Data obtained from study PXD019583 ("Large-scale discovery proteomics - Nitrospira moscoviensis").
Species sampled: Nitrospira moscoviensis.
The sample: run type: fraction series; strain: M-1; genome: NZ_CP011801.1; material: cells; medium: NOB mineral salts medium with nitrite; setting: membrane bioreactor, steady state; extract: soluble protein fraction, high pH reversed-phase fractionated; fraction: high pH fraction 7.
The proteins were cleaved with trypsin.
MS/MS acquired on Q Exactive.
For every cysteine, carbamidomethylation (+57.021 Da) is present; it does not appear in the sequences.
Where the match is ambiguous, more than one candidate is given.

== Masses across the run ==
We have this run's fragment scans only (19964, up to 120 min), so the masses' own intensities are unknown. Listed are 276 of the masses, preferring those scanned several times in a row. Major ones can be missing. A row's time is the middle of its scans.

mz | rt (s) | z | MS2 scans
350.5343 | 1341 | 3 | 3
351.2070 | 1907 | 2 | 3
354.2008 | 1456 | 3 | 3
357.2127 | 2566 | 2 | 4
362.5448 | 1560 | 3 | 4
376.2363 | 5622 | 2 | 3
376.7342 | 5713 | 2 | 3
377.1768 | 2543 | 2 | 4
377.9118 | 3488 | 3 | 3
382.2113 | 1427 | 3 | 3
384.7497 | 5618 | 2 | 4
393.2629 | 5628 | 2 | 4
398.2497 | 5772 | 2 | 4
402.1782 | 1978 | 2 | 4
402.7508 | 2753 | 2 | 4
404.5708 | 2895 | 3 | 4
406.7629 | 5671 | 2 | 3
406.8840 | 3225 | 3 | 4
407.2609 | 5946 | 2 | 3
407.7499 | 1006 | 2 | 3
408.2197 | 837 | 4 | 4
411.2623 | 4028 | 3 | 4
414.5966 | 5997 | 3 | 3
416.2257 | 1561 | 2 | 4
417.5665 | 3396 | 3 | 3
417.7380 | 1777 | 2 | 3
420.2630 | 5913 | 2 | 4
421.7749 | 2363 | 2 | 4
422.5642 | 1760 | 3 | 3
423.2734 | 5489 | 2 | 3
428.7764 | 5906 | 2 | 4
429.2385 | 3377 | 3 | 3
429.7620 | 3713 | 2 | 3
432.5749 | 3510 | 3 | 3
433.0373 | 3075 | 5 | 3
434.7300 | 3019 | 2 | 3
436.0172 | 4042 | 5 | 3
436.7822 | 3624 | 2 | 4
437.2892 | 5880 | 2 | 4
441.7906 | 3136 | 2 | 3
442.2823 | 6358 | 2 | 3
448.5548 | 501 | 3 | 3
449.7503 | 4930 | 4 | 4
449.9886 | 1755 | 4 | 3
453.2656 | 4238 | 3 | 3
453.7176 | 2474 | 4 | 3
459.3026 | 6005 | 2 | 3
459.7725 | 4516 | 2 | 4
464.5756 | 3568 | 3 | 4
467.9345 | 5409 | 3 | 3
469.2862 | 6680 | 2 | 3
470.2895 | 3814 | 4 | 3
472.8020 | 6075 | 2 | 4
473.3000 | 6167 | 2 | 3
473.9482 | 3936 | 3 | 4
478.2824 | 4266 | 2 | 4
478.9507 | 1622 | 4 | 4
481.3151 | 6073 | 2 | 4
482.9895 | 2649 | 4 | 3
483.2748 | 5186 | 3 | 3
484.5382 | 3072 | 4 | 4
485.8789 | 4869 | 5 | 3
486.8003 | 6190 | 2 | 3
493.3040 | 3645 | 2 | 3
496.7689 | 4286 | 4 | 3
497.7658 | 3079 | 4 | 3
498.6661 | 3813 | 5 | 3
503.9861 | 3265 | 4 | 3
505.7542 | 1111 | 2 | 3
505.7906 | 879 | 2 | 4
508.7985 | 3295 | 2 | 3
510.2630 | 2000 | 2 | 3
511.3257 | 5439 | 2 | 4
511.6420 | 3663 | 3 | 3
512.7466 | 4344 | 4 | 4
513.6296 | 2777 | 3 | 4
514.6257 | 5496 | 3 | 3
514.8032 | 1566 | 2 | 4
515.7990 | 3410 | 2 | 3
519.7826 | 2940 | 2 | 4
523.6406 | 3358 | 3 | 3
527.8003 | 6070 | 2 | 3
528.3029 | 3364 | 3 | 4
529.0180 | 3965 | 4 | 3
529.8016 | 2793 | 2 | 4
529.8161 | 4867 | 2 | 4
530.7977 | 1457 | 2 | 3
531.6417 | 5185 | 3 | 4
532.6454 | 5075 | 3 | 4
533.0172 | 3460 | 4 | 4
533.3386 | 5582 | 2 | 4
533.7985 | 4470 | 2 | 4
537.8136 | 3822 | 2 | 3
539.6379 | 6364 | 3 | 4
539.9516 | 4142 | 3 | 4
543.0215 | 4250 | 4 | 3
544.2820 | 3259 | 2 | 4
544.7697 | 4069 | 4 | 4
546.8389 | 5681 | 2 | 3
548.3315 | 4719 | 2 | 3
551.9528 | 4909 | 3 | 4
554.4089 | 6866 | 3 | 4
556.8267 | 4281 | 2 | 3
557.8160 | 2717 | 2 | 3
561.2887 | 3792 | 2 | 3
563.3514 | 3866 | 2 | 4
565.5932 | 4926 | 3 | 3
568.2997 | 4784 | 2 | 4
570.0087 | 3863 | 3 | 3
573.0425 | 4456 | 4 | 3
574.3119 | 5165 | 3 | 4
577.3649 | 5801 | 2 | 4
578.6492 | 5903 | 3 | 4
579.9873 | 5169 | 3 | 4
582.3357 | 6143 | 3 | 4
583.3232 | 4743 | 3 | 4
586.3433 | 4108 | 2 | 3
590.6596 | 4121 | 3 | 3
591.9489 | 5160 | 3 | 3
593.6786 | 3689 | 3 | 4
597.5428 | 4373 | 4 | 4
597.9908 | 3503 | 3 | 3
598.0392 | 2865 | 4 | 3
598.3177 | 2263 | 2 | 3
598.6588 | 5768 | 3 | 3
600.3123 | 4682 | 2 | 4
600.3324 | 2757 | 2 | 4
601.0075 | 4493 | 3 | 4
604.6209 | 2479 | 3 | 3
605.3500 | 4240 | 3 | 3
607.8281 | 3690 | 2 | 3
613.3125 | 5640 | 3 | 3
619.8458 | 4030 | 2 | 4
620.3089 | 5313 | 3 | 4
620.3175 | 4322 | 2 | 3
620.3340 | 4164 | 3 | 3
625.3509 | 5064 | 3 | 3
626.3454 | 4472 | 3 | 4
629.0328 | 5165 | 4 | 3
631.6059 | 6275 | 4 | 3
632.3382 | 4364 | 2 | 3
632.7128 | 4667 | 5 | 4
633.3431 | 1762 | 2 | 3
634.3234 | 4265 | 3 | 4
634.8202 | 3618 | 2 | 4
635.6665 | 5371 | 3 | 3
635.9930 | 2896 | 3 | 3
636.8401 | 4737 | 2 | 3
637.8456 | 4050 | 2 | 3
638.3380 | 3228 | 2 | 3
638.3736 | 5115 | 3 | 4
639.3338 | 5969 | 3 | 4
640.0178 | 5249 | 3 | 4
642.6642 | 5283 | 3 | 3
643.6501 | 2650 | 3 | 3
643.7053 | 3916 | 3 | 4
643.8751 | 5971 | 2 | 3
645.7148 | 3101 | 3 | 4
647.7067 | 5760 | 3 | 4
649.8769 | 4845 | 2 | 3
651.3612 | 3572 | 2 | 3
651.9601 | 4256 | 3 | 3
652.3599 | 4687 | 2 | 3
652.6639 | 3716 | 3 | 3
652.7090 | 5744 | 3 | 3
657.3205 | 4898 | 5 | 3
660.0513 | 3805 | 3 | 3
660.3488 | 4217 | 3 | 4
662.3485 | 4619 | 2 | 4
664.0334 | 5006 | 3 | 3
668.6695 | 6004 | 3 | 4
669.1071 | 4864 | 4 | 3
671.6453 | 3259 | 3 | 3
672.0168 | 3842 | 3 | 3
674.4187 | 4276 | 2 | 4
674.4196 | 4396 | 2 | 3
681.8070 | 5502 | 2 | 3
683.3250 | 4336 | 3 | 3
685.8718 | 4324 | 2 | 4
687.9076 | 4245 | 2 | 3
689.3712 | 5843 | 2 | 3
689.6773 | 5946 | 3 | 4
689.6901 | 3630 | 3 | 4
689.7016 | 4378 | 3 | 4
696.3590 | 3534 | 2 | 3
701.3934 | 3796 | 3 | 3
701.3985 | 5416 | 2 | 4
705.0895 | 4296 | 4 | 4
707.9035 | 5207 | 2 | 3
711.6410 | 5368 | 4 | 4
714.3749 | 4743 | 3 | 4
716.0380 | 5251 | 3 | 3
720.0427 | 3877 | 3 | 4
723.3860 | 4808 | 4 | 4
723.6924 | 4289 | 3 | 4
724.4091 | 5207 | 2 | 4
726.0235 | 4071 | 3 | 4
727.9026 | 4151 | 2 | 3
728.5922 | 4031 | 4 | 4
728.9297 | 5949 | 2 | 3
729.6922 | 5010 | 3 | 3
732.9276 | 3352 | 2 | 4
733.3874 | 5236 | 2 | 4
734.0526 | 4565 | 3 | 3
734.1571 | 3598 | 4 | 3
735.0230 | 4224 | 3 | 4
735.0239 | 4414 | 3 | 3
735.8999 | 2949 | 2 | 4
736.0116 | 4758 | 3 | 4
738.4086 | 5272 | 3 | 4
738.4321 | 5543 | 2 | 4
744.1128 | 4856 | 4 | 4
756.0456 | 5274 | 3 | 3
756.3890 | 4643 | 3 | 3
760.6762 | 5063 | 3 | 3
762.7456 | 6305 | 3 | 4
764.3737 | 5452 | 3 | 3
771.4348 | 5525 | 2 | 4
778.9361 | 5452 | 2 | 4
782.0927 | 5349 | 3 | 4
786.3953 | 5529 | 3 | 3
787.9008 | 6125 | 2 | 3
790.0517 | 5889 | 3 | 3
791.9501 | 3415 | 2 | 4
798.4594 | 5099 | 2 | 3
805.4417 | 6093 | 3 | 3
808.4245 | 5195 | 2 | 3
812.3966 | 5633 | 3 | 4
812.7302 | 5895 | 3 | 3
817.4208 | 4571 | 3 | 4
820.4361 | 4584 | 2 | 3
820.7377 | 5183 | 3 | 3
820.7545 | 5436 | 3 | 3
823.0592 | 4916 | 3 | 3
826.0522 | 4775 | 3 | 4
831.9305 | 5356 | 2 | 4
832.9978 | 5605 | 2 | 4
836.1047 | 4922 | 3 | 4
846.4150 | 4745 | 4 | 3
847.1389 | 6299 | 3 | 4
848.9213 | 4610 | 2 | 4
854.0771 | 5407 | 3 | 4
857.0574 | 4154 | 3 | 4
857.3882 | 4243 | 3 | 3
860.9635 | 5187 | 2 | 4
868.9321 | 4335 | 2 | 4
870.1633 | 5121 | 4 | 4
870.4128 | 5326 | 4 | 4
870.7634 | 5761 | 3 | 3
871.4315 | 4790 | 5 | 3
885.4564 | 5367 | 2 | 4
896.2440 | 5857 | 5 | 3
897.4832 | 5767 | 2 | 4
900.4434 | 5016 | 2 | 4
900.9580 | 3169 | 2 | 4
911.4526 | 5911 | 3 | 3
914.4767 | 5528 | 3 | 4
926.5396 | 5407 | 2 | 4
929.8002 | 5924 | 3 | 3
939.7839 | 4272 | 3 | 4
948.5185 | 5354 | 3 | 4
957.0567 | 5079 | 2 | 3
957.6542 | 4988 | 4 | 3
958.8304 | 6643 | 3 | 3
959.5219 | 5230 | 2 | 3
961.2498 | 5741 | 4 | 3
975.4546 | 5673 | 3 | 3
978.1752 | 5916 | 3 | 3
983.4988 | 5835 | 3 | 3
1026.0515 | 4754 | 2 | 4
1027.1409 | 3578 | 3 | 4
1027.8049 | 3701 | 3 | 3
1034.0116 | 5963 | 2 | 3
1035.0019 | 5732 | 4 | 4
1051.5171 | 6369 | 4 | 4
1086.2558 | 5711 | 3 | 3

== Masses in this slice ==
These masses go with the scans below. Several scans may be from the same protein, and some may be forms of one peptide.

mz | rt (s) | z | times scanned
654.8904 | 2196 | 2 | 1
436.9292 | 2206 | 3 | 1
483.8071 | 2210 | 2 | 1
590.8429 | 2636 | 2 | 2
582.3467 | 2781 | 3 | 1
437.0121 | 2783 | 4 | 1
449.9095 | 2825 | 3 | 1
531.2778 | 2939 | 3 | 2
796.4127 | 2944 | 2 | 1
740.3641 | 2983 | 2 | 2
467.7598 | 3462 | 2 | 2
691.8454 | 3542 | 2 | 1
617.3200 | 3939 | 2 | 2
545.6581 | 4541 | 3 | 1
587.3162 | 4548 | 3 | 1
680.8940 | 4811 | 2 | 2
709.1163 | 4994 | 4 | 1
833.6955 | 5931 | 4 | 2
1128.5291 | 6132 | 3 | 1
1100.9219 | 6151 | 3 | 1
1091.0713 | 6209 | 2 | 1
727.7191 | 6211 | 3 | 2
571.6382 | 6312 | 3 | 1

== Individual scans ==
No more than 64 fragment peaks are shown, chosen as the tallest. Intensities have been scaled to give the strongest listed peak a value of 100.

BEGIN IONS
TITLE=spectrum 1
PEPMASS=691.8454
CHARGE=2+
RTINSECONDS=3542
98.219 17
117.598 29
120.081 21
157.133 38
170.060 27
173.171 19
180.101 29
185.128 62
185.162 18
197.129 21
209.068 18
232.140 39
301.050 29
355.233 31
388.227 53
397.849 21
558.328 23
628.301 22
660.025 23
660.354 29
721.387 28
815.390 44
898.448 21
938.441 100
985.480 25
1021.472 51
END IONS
Identified fragments: 232.14 y2 +GR; 388.23 y4 +GV; 558.33 y6 +GI; 721.39 y7 +Y; 938.44 y9 +GC; 185.13 b2 +LA; 1021.47 y10-CH4SO; 157.13 a2
Possible sequences:
- LAIM[Oxidation]GCYGIGVGR | near certain
Source protein: Proline--tRNA ligase (proS, A0A0K2GAC6)

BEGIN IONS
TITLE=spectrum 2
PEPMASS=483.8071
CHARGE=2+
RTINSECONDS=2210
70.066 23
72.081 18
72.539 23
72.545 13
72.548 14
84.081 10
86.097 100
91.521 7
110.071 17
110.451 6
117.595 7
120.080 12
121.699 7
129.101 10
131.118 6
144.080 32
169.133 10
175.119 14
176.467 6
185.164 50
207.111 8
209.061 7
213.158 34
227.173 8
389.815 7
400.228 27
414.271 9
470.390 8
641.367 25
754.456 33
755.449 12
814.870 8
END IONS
Identified fragments: 175.12 y1 +R; 400.23 y4 +PGA; 641.37 y6 +LQ; 754.46 y7 +I; 213.16 b2 +IV; 185.16 a2; 227.17 int. IL; 70.07 imm. P; 72.08 imm. V; 86.10 imm. L/I
Possible sequences:
- IVILQPGAR | near certain
Source protein: lipopolysaccharide heptosyltransferase II (NITMOv2_3518, A0A0K2GG35)

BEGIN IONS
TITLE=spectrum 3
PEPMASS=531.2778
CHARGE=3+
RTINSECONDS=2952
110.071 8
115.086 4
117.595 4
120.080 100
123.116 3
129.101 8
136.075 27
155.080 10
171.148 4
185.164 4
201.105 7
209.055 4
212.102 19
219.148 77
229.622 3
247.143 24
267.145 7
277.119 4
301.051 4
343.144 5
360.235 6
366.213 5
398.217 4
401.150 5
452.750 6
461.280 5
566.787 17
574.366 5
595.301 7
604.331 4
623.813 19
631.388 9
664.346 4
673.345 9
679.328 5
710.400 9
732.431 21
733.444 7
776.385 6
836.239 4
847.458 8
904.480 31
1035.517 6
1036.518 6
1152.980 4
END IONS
Identified fragments: 360.24 y3 +GRK; 461.28 y4 +T; 574.37 y5 +L; 631.39 y6 +G; 732.43 y7 +T; 847.46 y8 +D; 904.48 y9 +G; 452.75 y9++; 1035.52 y10 +M; 566.79 y11++ +P; 595.30 y12++ +G; 623.81 y13++ +G; 673.35 y14++ +V; 247.14 b2 +FV; 129.10 y1-H2O; 664.35 y14-H2O++; 219.15 a2; 155.08 int. GP; 212.10 int. GGP; 343.14 int. GGPM; 401.15 int. PMGD; 120.08 imm. F; 1036.52 y10 M+1
Possible sequences:
- FVVGGPMGDTGLTGRK | near certain
Source protein: S-adenosylmethionine synthase (metK, A0A0K2G880)

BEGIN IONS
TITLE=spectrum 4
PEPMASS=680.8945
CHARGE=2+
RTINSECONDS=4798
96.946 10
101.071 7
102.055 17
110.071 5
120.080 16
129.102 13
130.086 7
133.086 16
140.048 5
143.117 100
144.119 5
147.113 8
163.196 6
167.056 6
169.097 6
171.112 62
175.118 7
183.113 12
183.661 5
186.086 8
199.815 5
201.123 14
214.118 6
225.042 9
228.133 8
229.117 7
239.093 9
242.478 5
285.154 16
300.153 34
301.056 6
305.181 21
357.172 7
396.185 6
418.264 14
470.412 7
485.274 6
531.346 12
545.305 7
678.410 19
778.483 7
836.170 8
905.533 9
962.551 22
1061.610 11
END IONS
Identified fragments: 147.11 y1 +K; 305.18 y3 +GT; 418.26 y4 +L; 531.35 y5 +L; 678.41 y6 +F; 905.53 y8 +QV; 962.55 y9 +G; 1061.61 y10 +V; 171.11 b2 +GI; 300.15 b3 +E; 129.10 y1-H2O; 130.09 y1-NH3; 143.12 a2; 186.09 int. GQ; 201.12 int. EV-CO; 228.13 int. QV; 229.12 int. EV; 285.15 int. VGQ; 101.07 imm. Q; 102.06 imm. E; 120.08 imm. F; 144.12 a2 M+1
Possible sequences:
- GIEVGQVFLLGTK | near certain
Source protein: Proline--tRNA ligase (proS, A0A0K2GAC6)

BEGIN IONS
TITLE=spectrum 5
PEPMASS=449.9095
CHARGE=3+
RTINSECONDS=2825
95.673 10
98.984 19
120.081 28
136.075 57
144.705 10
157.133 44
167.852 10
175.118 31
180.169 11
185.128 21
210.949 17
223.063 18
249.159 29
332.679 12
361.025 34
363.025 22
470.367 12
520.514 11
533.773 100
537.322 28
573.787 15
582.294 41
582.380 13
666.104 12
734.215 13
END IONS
Identified fragments: 175.12 y1 +R; 533.77 y8++; 582.29 y9++ +P; 185.13 b2 +LA; 573.79 y9-NH3++; 157.13 a2; 120.08 imm. F
Possible sequences:
- LAPPSFFRQER | very likely
Source protein: Uncharacterized protein (NITMOv2_3138, A0A0K2GG02)

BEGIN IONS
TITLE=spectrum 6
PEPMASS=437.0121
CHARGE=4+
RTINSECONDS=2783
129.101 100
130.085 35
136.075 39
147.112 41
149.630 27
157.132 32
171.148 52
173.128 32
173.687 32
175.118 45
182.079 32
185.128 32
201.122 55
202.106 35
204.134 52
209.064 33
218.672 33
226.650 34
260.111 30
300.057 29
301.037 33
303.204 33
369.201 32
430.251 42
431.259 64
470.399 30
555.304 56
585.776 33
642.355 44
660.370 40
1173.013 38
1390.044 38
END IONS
Identified fragments: 147.11 y1 +K; 204.13 y2 +G; 303.20 y3 +V; 431.26 y5 +GA; 660.37 y8 +GAT; 129.10 b2++ +KK; 430.25 b8++; 130.09 y1-NH3; 642.36 y8-H2O; 136.08 imm. Y
Possible sequences:
- KKPAYTVAILGATGAVGK | very likely
Source protein: Aspartate-semialdehyde dehydrogenase (asd, A0A0K2G9M1)

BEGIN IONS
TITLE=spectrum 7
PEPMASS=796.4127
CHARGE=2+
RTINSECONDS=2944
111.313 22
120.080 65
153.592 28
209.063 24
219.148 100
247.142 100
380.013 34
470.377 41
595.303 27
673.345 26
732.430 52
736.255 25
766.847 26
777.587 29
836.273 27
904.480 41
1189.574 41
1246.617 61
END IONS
Same neutral mass as scan 3, at another charge and at about the same time. The peaks in common include scan 3's b2, y7, y9, y12++ and y14++.
Identified fragments: 732.43 y7; 904.48 y9 +GD; 595.30 y12++ +GPM; 1246.62 y13 +G; 673.35 y14++ +V; 247.14 b2 +FV; 219.15 a2; 120.08 imm. F
Possible sequences:
- FVVGGPMGDTGLTGRK | very likely
Source protein: S-adenosylmethionine synthase (metK, A0A0K2G880)

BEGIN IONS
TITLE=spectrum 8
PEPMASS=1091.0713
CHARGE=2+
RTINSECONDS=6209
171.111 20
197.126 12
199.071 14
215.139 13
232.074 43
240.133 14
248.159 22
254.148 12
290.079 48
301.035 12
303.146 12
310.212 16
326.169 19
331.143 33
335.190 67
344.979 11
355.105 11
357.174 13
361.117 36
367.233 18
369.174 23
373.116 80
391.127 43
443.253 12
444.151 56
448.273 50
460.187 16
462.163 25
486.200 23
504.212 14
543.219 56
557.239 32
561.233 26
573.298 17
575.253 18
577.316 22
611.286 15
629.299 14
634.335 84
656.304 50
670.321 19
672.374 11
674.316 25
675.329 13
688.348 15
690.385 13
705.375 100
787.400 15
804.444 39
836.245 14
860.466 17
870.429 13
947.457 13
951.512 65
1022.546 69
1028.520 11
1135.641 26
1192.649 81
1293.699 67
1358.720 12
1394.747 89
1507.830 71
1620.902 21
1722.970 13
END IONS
Identified fragments: 248.16 y2 +TK; 335.19 y3 +S; 448.27 y4 +I; 577.32 y5 +E; 634.34 y6 +G; 705.38 y7 +A; 804.44 y8 +V; 951.51 y9 +F; 1022.55 y10 +A; 1135.64 y11 +I; 1192.65 y12 +G; 1293.70 y13 +T; 1394.75 y14 +T; 1507.83 y15 +L; 1620.90 y16 +I; 171.11 b2 +VA; 331.14 b3 +C; 460.19 b4 +E; 561.23 b5 +T; 674.32 b6 +I; 787.40 b7 +L; 688.35 y7-NH3; 543.22 b5-H2O; 656.30 b6-H2O; 870.43 b8-H2O; 303.15 a3; 197.13 int. TI-H2O; 215.14 int. TI; 232.07 int. AC; 290.08 int. CE; 357.17 int. VAGE; 361.12 int. ACE; 373.12 int. CET-H2O; 391.13 int. CET; 462.16 int. ACET; 504.21 int. CETI
Possible sequences:
- VACETILTTGIAFVAGEISTK | near certain
Source protein: S-adenosylmethionine synthase (metK, A0A0K2G880)

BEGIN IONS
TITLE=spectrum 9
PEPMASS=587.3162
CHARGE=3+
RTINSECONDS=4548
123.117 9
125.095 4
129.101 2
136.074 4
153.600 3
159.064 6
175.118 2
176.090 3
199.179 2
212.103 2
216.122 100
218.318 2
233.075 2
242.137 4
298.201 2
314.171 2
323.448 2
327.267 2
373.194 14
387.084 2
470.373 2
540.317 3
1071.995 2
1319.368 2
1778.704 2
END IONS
Identified fragments: no assignments
Possible sequences: unknown

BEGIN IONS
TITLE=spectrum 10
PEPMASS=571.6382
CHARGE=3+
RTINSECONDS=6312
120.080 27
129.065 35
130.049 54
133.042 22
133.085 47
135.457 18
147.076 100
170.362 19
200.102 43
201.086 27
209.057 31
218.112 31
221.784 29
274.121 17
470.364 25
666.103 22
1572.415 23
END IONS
Identified fragments: 147.08 y1 +Q; 218.11 y2 +A; 129.07 b2 +GA; 200.10 b3 +A; 130.05 y1-NH3; 201.09 y2-NH3; 274.12 int. CL; 133.04 imm. C(cam)
Possible sequences:
- GAALNAVQIAECLIAAQ | very likely
Source protein: Aspartate-semialdehyde dehydrogenase (asd, A0A0K2G9M1)

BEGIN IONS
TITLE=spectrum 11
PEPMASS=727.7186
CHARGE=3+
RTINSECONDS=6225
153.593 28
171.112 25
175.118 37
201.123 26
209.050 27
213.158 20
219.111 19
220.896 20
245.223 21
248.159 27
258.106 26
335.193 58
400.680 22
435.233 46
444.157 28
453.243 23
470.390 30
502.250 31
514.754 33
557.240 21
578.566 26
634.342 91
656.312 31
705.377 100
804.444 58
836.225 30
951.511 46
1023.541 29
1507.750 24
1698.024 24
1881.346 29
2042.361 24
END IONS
The same neutral mass as scan 8, at another charge and at about the same time. Shared peaks include that scan's b2, y2, y3, y6, y7, y8 and y9.
Identified fragments: 248.16 y2 +TK; 335.19 y3 +S; 634.34 y6 +GEI; 705.38 y7 +A; 804.44 y8 +V; 951.51 y9 +F; 171.11 b2 +VA; 656.31 b6-H2O; 201.12 int. IS; 219.11 int. AF; 258.11 int. AGE
Possible sequences:
- VACETILTTGIAFVAGEISTK | very likely
Source protein: S-adenosylmethionine synthase (metK, A0A0K2G880)

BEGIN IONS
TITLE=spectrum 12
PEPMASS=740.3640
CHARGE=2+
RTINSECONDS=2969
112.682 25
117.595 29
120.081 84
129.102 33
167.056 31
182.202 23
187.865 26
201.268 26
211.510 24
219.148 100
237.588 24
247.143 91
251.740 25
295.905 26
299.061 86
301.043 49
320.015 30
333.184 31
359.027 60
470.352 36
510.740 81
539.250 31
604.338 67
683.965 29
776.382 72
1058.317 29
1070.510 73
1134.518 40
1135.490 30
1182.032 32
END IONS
Compared with scan 7, the neutral mass is about 112.10 Da lighter. The peaks in common include scan 7's b2. Moved by the same mass, divided by the ion's charge: scan 7's y12++ to 539.25 (y11++ here), y13 to 1134.52 (y12 here).
Identified fragments: 333.18 y3 +TGR; 604.34 y6 +TGL; 776.38 y8 +GD; 510.74 y10++ +PM[Oxidation]; 539.25 y11++ +G; 1134.52 y12 +G; 247.14 b2 +FV; 1070.51 y12-CH4SO; 219.15 a2; 120.08 imm. F
Possible sequences:
- FVVGGPM[Oxidation]GDTGLTGR | near certain
Source protein: S-adenosylmethionine synthase (metK, A0A0K2G880)

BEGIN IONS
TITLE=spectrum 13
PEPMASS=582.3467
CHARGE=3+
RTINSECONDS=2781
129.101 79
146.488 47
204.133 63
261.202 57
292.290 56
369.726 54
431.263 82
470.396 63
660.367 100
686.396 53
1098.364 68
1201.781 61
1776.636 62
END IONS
The same neutral mass as scan 6, in a different charge state and at about the same time. Shared peaks include scan 6's b2++, y2, y5 and y8.
Identified fragments: 204.13 y2 +GK; 431.26 y5 +GAV; 660.37 y8 +GAT; 129.10 b2++ +KK; 686.40 b14++
Possible sequences:
- KKPAYTVAILGATGAVGK | very likely
Source protein: Aspartate-semialdehyde dehydrogenase (asd, A0A0K2G9M1)

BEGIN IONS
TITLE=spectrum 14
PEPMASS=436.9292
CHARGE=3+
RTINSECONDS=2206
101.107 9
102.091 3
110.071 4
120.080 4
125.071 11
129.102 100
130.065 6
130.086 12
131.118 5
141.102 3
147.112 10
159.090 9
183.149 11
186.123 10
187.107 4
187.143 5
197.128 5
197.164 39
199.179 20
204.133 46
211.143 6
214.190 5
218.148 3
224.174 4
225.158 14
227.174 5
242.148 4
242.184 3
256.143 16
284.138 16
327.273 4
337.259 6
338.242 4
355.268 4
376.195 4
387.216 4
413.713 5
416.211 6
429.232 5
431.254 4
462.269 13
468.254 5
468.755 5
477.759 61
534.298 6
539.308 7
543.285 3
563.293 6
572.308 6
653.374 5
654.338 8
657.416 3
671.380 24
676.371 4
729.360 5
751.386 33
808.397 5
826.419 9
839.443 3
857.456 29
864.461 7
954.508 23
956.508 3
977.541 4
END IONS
Identified fragments: 147.11 y1 +K; 204.13 y2 +G; 416.21 y4 +PD; 572.31 y5 +R; 671.38 y6 +V; 857.46 y7 +W; 429.23 y7++; 954.51 y8 +P; 477.76 y8++; 534.30 y9++ +L; 242.18 b2 +KI; 355.27 b3 +L; 129.10 y1-H2O; 130.09 y1-NH3; 186.12 y2-H2O; 187.11 y2-NH3; 653.37 y6-H2O; 839.44 y7-H2O; 468.76 y8-H2O++; 224.17 b2-H2O; 225.16 b2-NH3; 337.26 b3-H2O; 338.24 b3-NH3; 218.15 b4-NH3++; 101.11 a1; 214.19 a2; 327.27 a3; 431.25 prec-NH3+++; 183.15 int. LP-CO; 199.18 int. IL-CO; 211.14 int. LP; 227.17 int. IL; 256.14 int. PW-CO; 284.14 int. PW; 468.25 int. VRPD; 539.31 int. PWVR; 751.39 int. PWVRPD; 159.09 imm. W
Possible sequences:
- KILPWVRPDGK | near certain
Source protein: S-adenosylmethionine synthase (metK, A0A0K2G880)

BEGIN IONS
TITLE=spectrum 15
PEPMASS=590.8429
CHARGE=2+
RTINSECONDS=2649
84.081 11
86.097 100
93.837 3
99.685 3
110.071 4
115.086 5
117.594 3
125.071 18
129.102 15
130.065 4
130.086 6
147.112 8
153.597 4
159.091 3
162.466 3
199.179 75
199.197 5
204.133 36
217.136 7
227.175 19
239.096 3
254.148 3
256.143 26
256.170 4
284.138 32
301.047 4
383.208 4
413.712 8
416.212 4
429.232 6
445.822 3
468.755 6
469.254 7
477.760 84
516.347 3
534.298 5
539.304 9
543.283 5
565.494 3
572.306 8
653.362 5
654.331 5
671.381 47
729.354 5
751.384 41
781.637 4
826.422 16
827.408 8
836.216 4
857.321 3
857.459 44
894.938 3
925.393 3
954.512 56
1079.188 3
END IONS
Compared with scan 14, the neutral mass is about 128.09 Da lighter. Recurring here: that scan's y2, y4, y6, y7, y7++, y8, y8++ and y9++. Moved by the same mass: that scan's b3 to 227.18 (b2 here).
Identified fragments: 147.11 y1 +K; 204.13 y2 +G; 416.21 y4 +PD; 671.38 y6 +VR; 857.46 y7 +W; 429.23 y7++; 954.51 y8 +P; 477.76 y8++; 534.30 y9++ +L; 227.18 b2 +IL; 129.10 y1-H2O; 130.09 y1-NH3; 468.76 y8-H2O++; 199.18 a2; 256.14 int. PW-CO; 284.14 int. PW; 383.21 int. PWV; 539.30 int. PWVR; 751.38 int. PWVRPD; 84.08 imm. K-NH3; 86.10 imm. L/I; 159.09 imm. W; 469.25 y8-H2O++ M+1
Possible sequences:
- ILPWVRPDGK | near certain
Source protein: S-adenosylmethionine synthase (metK, A0A0K2G880)

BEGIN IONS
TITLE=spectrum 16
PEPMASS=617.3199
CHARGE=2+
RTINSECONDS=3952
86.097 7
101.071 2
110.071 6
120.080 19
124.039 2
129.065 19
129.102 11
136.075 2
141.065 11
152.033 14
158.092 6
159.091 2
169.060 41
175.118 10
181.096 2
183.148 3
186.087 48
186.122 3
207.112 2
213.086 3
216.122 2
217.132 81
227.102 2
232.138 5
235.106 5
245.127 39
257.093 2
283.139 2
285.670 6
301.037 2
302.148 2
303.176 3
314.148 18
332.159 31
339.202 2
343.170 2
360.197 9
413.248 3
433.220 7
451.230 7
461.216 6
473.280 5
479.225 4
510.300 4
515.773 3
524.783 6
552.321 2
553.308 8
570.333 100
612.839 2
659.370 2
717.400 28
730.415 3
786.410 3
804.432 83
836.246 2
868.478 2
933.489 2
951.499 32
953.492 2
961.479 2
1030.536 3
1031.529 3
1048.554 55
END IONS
Identified fragments: 175.12 y1 +R; 232.14 y2 +G; 303.18 y3 +A; 360.20 y4 +G; 473.28 y5 +L; 570.33 y6 +P; 285.67 y6++; 717.40 y7 +F; 804.43 y8 +S; 951.50 y9 +F; 1048.55 y10 +P; 524.78 y10++; 186.09 b2 +GQ; 283.14 b3 +P; 343.17 y4-NH3; 553.31 y6-NH3; 933.49 y9-H2O; 1030.54 y10-H2O; 1031.53 y10-NH3; 515.77 y10-H2O++; 169.06 b2-NH3; 158.09 a2; 129.07 int. GA; 207.11 int. FS-CO; 217.13 int. PF-CO; 235.11 int. FS; 245.13 int. PF; 314.15 int. PFS-H2O; 332.16 int. PFS; 339.20 int. PLGA; 479.23 int. PFSF; 86.10 imm. L/I; 101.07 imm. Q; 120.08 imm. F
Possible sequences:
- GQPFSFPLGAGR | near certain
Source protein: Peptidyl-prolyl cis-trans isomerase (fbp, A0A0K2G7T4)

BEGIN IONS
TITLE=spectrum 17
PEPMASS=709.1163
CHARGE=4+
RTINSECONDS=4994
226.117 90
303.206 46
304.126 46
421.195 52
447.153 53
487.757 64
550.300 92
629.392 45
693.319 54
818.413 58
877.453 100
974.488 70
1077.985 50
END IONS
Identified fragments: 550.30 y4; 877.45 y8; 974.49 y9 +P; 487.76 y9++; 818.41 y15-NH3++; 226.12 int. PGA
Possible sequences:
- KAALFADYTAQHPPSLFPGAAQFVER picked at isotope +1 | toss-up
Source protein: Putative beta-phosphoglucomutase (NITMOv2_4521, A0A0K2GIX6), if the peptide is right

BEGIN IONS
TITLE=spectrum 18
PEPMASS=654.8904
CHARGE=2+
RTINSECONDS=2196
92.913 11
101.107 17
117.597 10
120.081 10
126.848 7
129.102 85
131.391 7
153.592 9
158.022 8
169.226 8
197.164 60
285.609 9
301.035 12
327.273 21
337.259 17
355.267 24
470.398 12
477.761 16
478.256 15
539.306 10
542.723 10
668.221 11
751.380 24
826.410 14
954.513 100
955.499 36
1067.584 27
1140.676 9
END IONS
Same neutral mass as scan 14, in a different charge state and at about the same time. Recurring here: scan 14's b3, y8 and y8++.
Identified fragments: 954.51 y8; 477.76 y8++; 1067.58 y9 +L; 355.27 b3 +KIL; 129.10 y1-H2O; 337.26 b3-H2O; 101.11 a1; 327.27 a3; 539.31 int. PWVR
Possible sequences:
- KILPWVRPDGK | toss-up
Source protein: S-adenosylmethionine synthase (metK, A0A0K2G880), if the peptide is right

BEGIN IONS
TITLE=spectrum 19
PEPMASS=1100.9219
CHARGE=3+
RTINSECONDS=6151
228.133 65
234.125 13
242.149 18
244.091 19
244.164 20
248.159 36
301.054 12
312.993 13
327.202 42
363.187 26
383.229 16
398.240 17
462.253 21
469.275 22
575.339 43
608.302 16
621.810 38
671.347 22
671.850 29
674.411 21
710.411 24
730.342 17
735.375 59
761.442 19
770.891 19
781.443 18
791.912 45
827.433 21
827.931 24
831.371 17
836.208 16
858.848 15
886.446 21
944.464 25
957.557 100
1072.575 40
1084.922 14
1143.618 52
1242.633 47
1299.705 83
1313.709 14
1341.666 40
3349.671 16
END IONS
Identified fragments: 248.16 y2 +TK; 363.19 y3 +D; 462.25 y4 +V; 575.34 y5 +L; 674.41 y6 +V; 761.44 y7 +S; 957.56 y9 +PV; 1072.58 y10 +D; 1143.62 y11 +A; 1299.71 y13 +GV; 228.13 b2 +NI; 327.20 b3 +V; 398.24 b4 +A; 469.28 b5 +A; 710.41 b8 +GLA; 1242.63 b12; 621.81 b12++; 1341.67 b13 +V; 671.35 b13++; 735.38 b14++ +Q; 791.91 b15++ +L; 827.43 b16++ +A; 242.15 int. QL; 383.23 int. PVSV; 671.85 b13++ M+1; 827.93 b16++ M+1
Possible sequences:
- NIVAAGLADKCEVQLAYAIGVADPVSVLVDTK picked at isotope +1 | near certain
Source protein: S-adenosylmethionine synthase (metK, A0A0K2G880)

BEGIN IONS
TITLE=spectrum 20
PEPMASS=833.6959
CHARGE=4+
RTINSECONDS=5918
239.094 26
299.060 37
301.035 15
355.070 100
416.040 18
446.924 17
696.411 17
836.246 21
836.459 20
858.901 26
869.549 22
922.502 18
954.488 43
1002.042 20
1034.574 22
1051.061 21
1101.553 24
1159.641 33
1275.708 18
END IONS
Identified fragments: 1034.57 y9; 1275.71 y11 +LQ; 1051.06 y19++; 696.41 b6; 954.49 b8 +EE; 1101.55 b9 +F; 858.90 b15++
Possible sequences:
- RPSIELEEFKGGDEEPLKLQLESFLQAVK picked at isotope +2 | very likely
Source protein: Putative Oxidoreductase, Gfo/Idh/MocA family (NITMOv2_3534, A0A0K2GG66)

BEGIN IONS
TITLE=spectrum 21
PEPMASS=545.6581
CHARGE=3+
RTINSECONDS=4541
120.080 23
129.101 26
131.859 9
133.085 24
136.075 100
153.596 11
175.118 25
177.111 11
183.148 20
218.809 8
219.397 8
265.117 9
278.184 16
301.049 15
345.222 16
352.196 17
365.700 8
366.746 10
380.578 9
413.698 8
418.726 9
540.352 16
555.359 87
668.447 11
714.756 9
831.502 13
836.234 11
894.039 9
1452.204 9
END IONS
Identified fragments: 175.12 y1 +R; 345.22 y3 +GL; 555.36 y5 +PL; 278.18 y5++; 668.45 y6 +L; 831.50 y7 +Y; 540.35 b6; 177.11 b4-NH3++; 265.12 int. YT; 136.08 imm. Y
Possible sequences:
- KVAAGIYTYLPLGLR | very likely
Source protein: Proline--tRNA ligase (proS, A0A0K2GAC6)

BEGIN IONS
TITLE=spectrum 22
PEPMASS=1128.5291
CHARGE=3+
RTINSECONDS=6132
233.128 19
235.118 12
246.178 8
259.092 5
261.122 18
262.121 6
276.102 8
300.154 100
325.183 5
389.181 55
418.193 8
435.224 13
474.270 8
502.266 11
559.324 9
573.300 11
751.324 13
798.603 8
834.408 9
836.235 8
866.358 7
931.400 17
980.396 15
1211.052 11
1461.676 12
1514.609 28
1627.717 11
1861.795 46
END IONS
Identified fragments: 246.18 y2 +VK; 751.32 y6; 866.36 y7 +D; 980.40 y9 +GG; 1514.61 y14; 1627.72 y15 +I; 1861.80 y17 +PH; 931.40 y17++; 300.15 b3 +VEA; 233.13 int. YP-CO; 235.12 int. PH; 259.09 int. EE; 261.12 int. YP; 389.18 int. PYQ; 502.27 int. PYQI; 573.30 int. PYQIA
Possible sequences:
- VEAYPYQIAFNLLPHIGSFNEGGDCSEEVK | very likely
Source protein: Aspartate-semialdehyde dehydrogenase (asd, A0A0K2G9M1)

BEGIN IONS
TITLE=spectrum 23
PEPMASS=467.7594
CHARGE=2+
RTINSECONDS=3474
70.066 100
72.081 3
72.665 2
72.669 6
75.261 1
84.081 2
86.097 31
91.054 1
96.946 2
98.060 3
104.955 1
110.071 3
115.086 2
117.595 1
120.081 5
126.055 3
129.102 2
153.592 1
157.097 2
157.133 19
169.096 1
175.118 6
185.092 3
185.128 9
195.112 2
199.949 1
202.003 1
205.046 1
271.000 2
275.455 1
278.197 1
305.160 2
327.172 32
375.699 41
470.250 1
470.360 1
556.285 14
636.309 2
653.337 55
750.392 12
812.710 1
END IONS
Against scan 5, this peptide measures about 413.20 Da lighter. The peaks in common include scan 5's b2 and y1. Shifted by that mass, divided by the ion's charge: that scan's y8++ to 327.17 (y5++ here), y9++ to 375.70 (y6++ here).
Identified fragments: 175.12 y1 +R; 556.29 y4 +SFF; 653.34 y5 +P; 327.17 y5++; 750.39 y6 +P; 375.70 y6++; 185.13 b2 +LA; 305.16 y2-NH3; 636.31 y5-NH3; 157.13 a2; 157.10 int. PS-CO; 169.10 int. AP; 185.09 int. PS; 195.11 int. PP; 70.07 imm. P; 86.10 imm. L/I; 120.08 imm. F
Possible sequences:
- LAPPSFFR | near certain
Source protein: Uncharacterized protein (NITMOv2_3138, A0A0K2GG02)

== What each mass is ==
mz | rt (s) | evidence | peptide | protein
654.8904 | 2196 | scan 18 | KILPWVRPDGK (uncertain) | metK, if the peptide is right
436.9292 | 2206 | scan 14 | KILPWVRPDGK | metK
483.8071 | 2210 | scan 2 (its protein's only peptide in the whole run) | IVILQPGAR | lipopolysaccharide heptosyltransferase II (A0A0K2GG35) (rests on one peptide)
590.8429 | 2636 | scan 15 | ILPWVRPDGK | metK
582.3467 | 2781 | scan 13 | KKPAYTVAILGATGAVGK | asd
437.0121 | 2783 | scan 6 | KKPAYTVAILGATGAVGK | asd
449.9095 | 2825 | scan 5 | LAPPSFFRQER | Uncharacterized protein (A0A0K2GG02)
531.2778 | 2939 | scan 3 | FVVGGPMGDTGLTGRK | metK
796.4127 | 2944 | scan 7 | FVVGGPMGDTGLTGRK | metK
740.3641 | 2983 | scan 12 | FVVGGPM[Oxidation]GDTGLTGR | metK
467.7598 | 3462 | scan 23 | LAPPSFFR | Uncharacterized protein (A0A0K2GG02)
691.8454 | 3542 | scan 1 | LAIM[Oxidation]GCYGIGVGR | proS
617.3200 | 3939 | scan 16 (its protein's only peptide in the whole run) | GQPFSFPLGAGR | fbp (rests on one peptide)
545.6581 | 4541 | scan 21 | KVAAGIYTYLPLGLR | proS
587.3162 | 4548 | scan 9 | unknown | -
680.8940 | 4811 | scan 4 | GIEVGQVFLLGTK | proS
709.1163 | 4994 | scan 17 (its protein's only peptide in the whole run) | KAALFADYTAQHPPSLFPGAAQFVER picked at isotope +1 (uncertain) | Putative beta-phosphoglucomutase (A0A0K2GIX6), if the peptide is right (rests on one peptide)
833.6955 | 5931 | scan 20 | RPSIELEEFKGGDEEPLKLQLESFLQAVK picked at isotope +2 | Putative Oxidoreductase, Gfo/Idh/MocA family (A0A0K2GG66)
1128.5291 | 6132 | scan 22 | VEAYPYQIAFNLLPHIGSFNEGGDCSEEVK | asd
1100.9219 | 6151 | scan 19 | NIVAAGLADKCEVQLAYAIGVADPVSVLVDTK picked at isotope +1 | metK
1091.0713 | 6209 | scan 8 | VACETILTTGIAFVAGEISTK | metK
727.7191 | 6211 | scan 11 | VACETILTTGIAFVAGEISTK | metK
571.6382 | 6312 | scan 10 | GAALNAVQIAECLIAAQ | asd

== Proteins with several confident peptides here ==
- Scans 1, 4 and 21: 3 peptides of Proline--tRNA ligase (proS, A0A0K2GAC6). These scans cover residues 34-48, 403-415 and 433-445 of its 567 residues.
- Scans 3, 7, 8, 11, 12, 14, 15 and 19: 6 peptides of S-adenosylmethionine synthase (metK, A0A0K2G880). These scans cover residues 41-61, 152-162, 228-243 and 282-313 of its 382 residues. Scan 18 may belong here too.
- Scans 5 and 23: 2 peptides of Uncharacterized protein (NITMOv2_3138, A0A0K2GG02). These scans cover residues 73-83 of its 220 residues.
- Scans 6, 10, 13 and 22: 3 peptides of Aspartate-semialdehyde dehydrogenase (asd, A0A0K2G9M1). These scans cover residues 4-21, 190-219 and 325-341 of its 341 residues.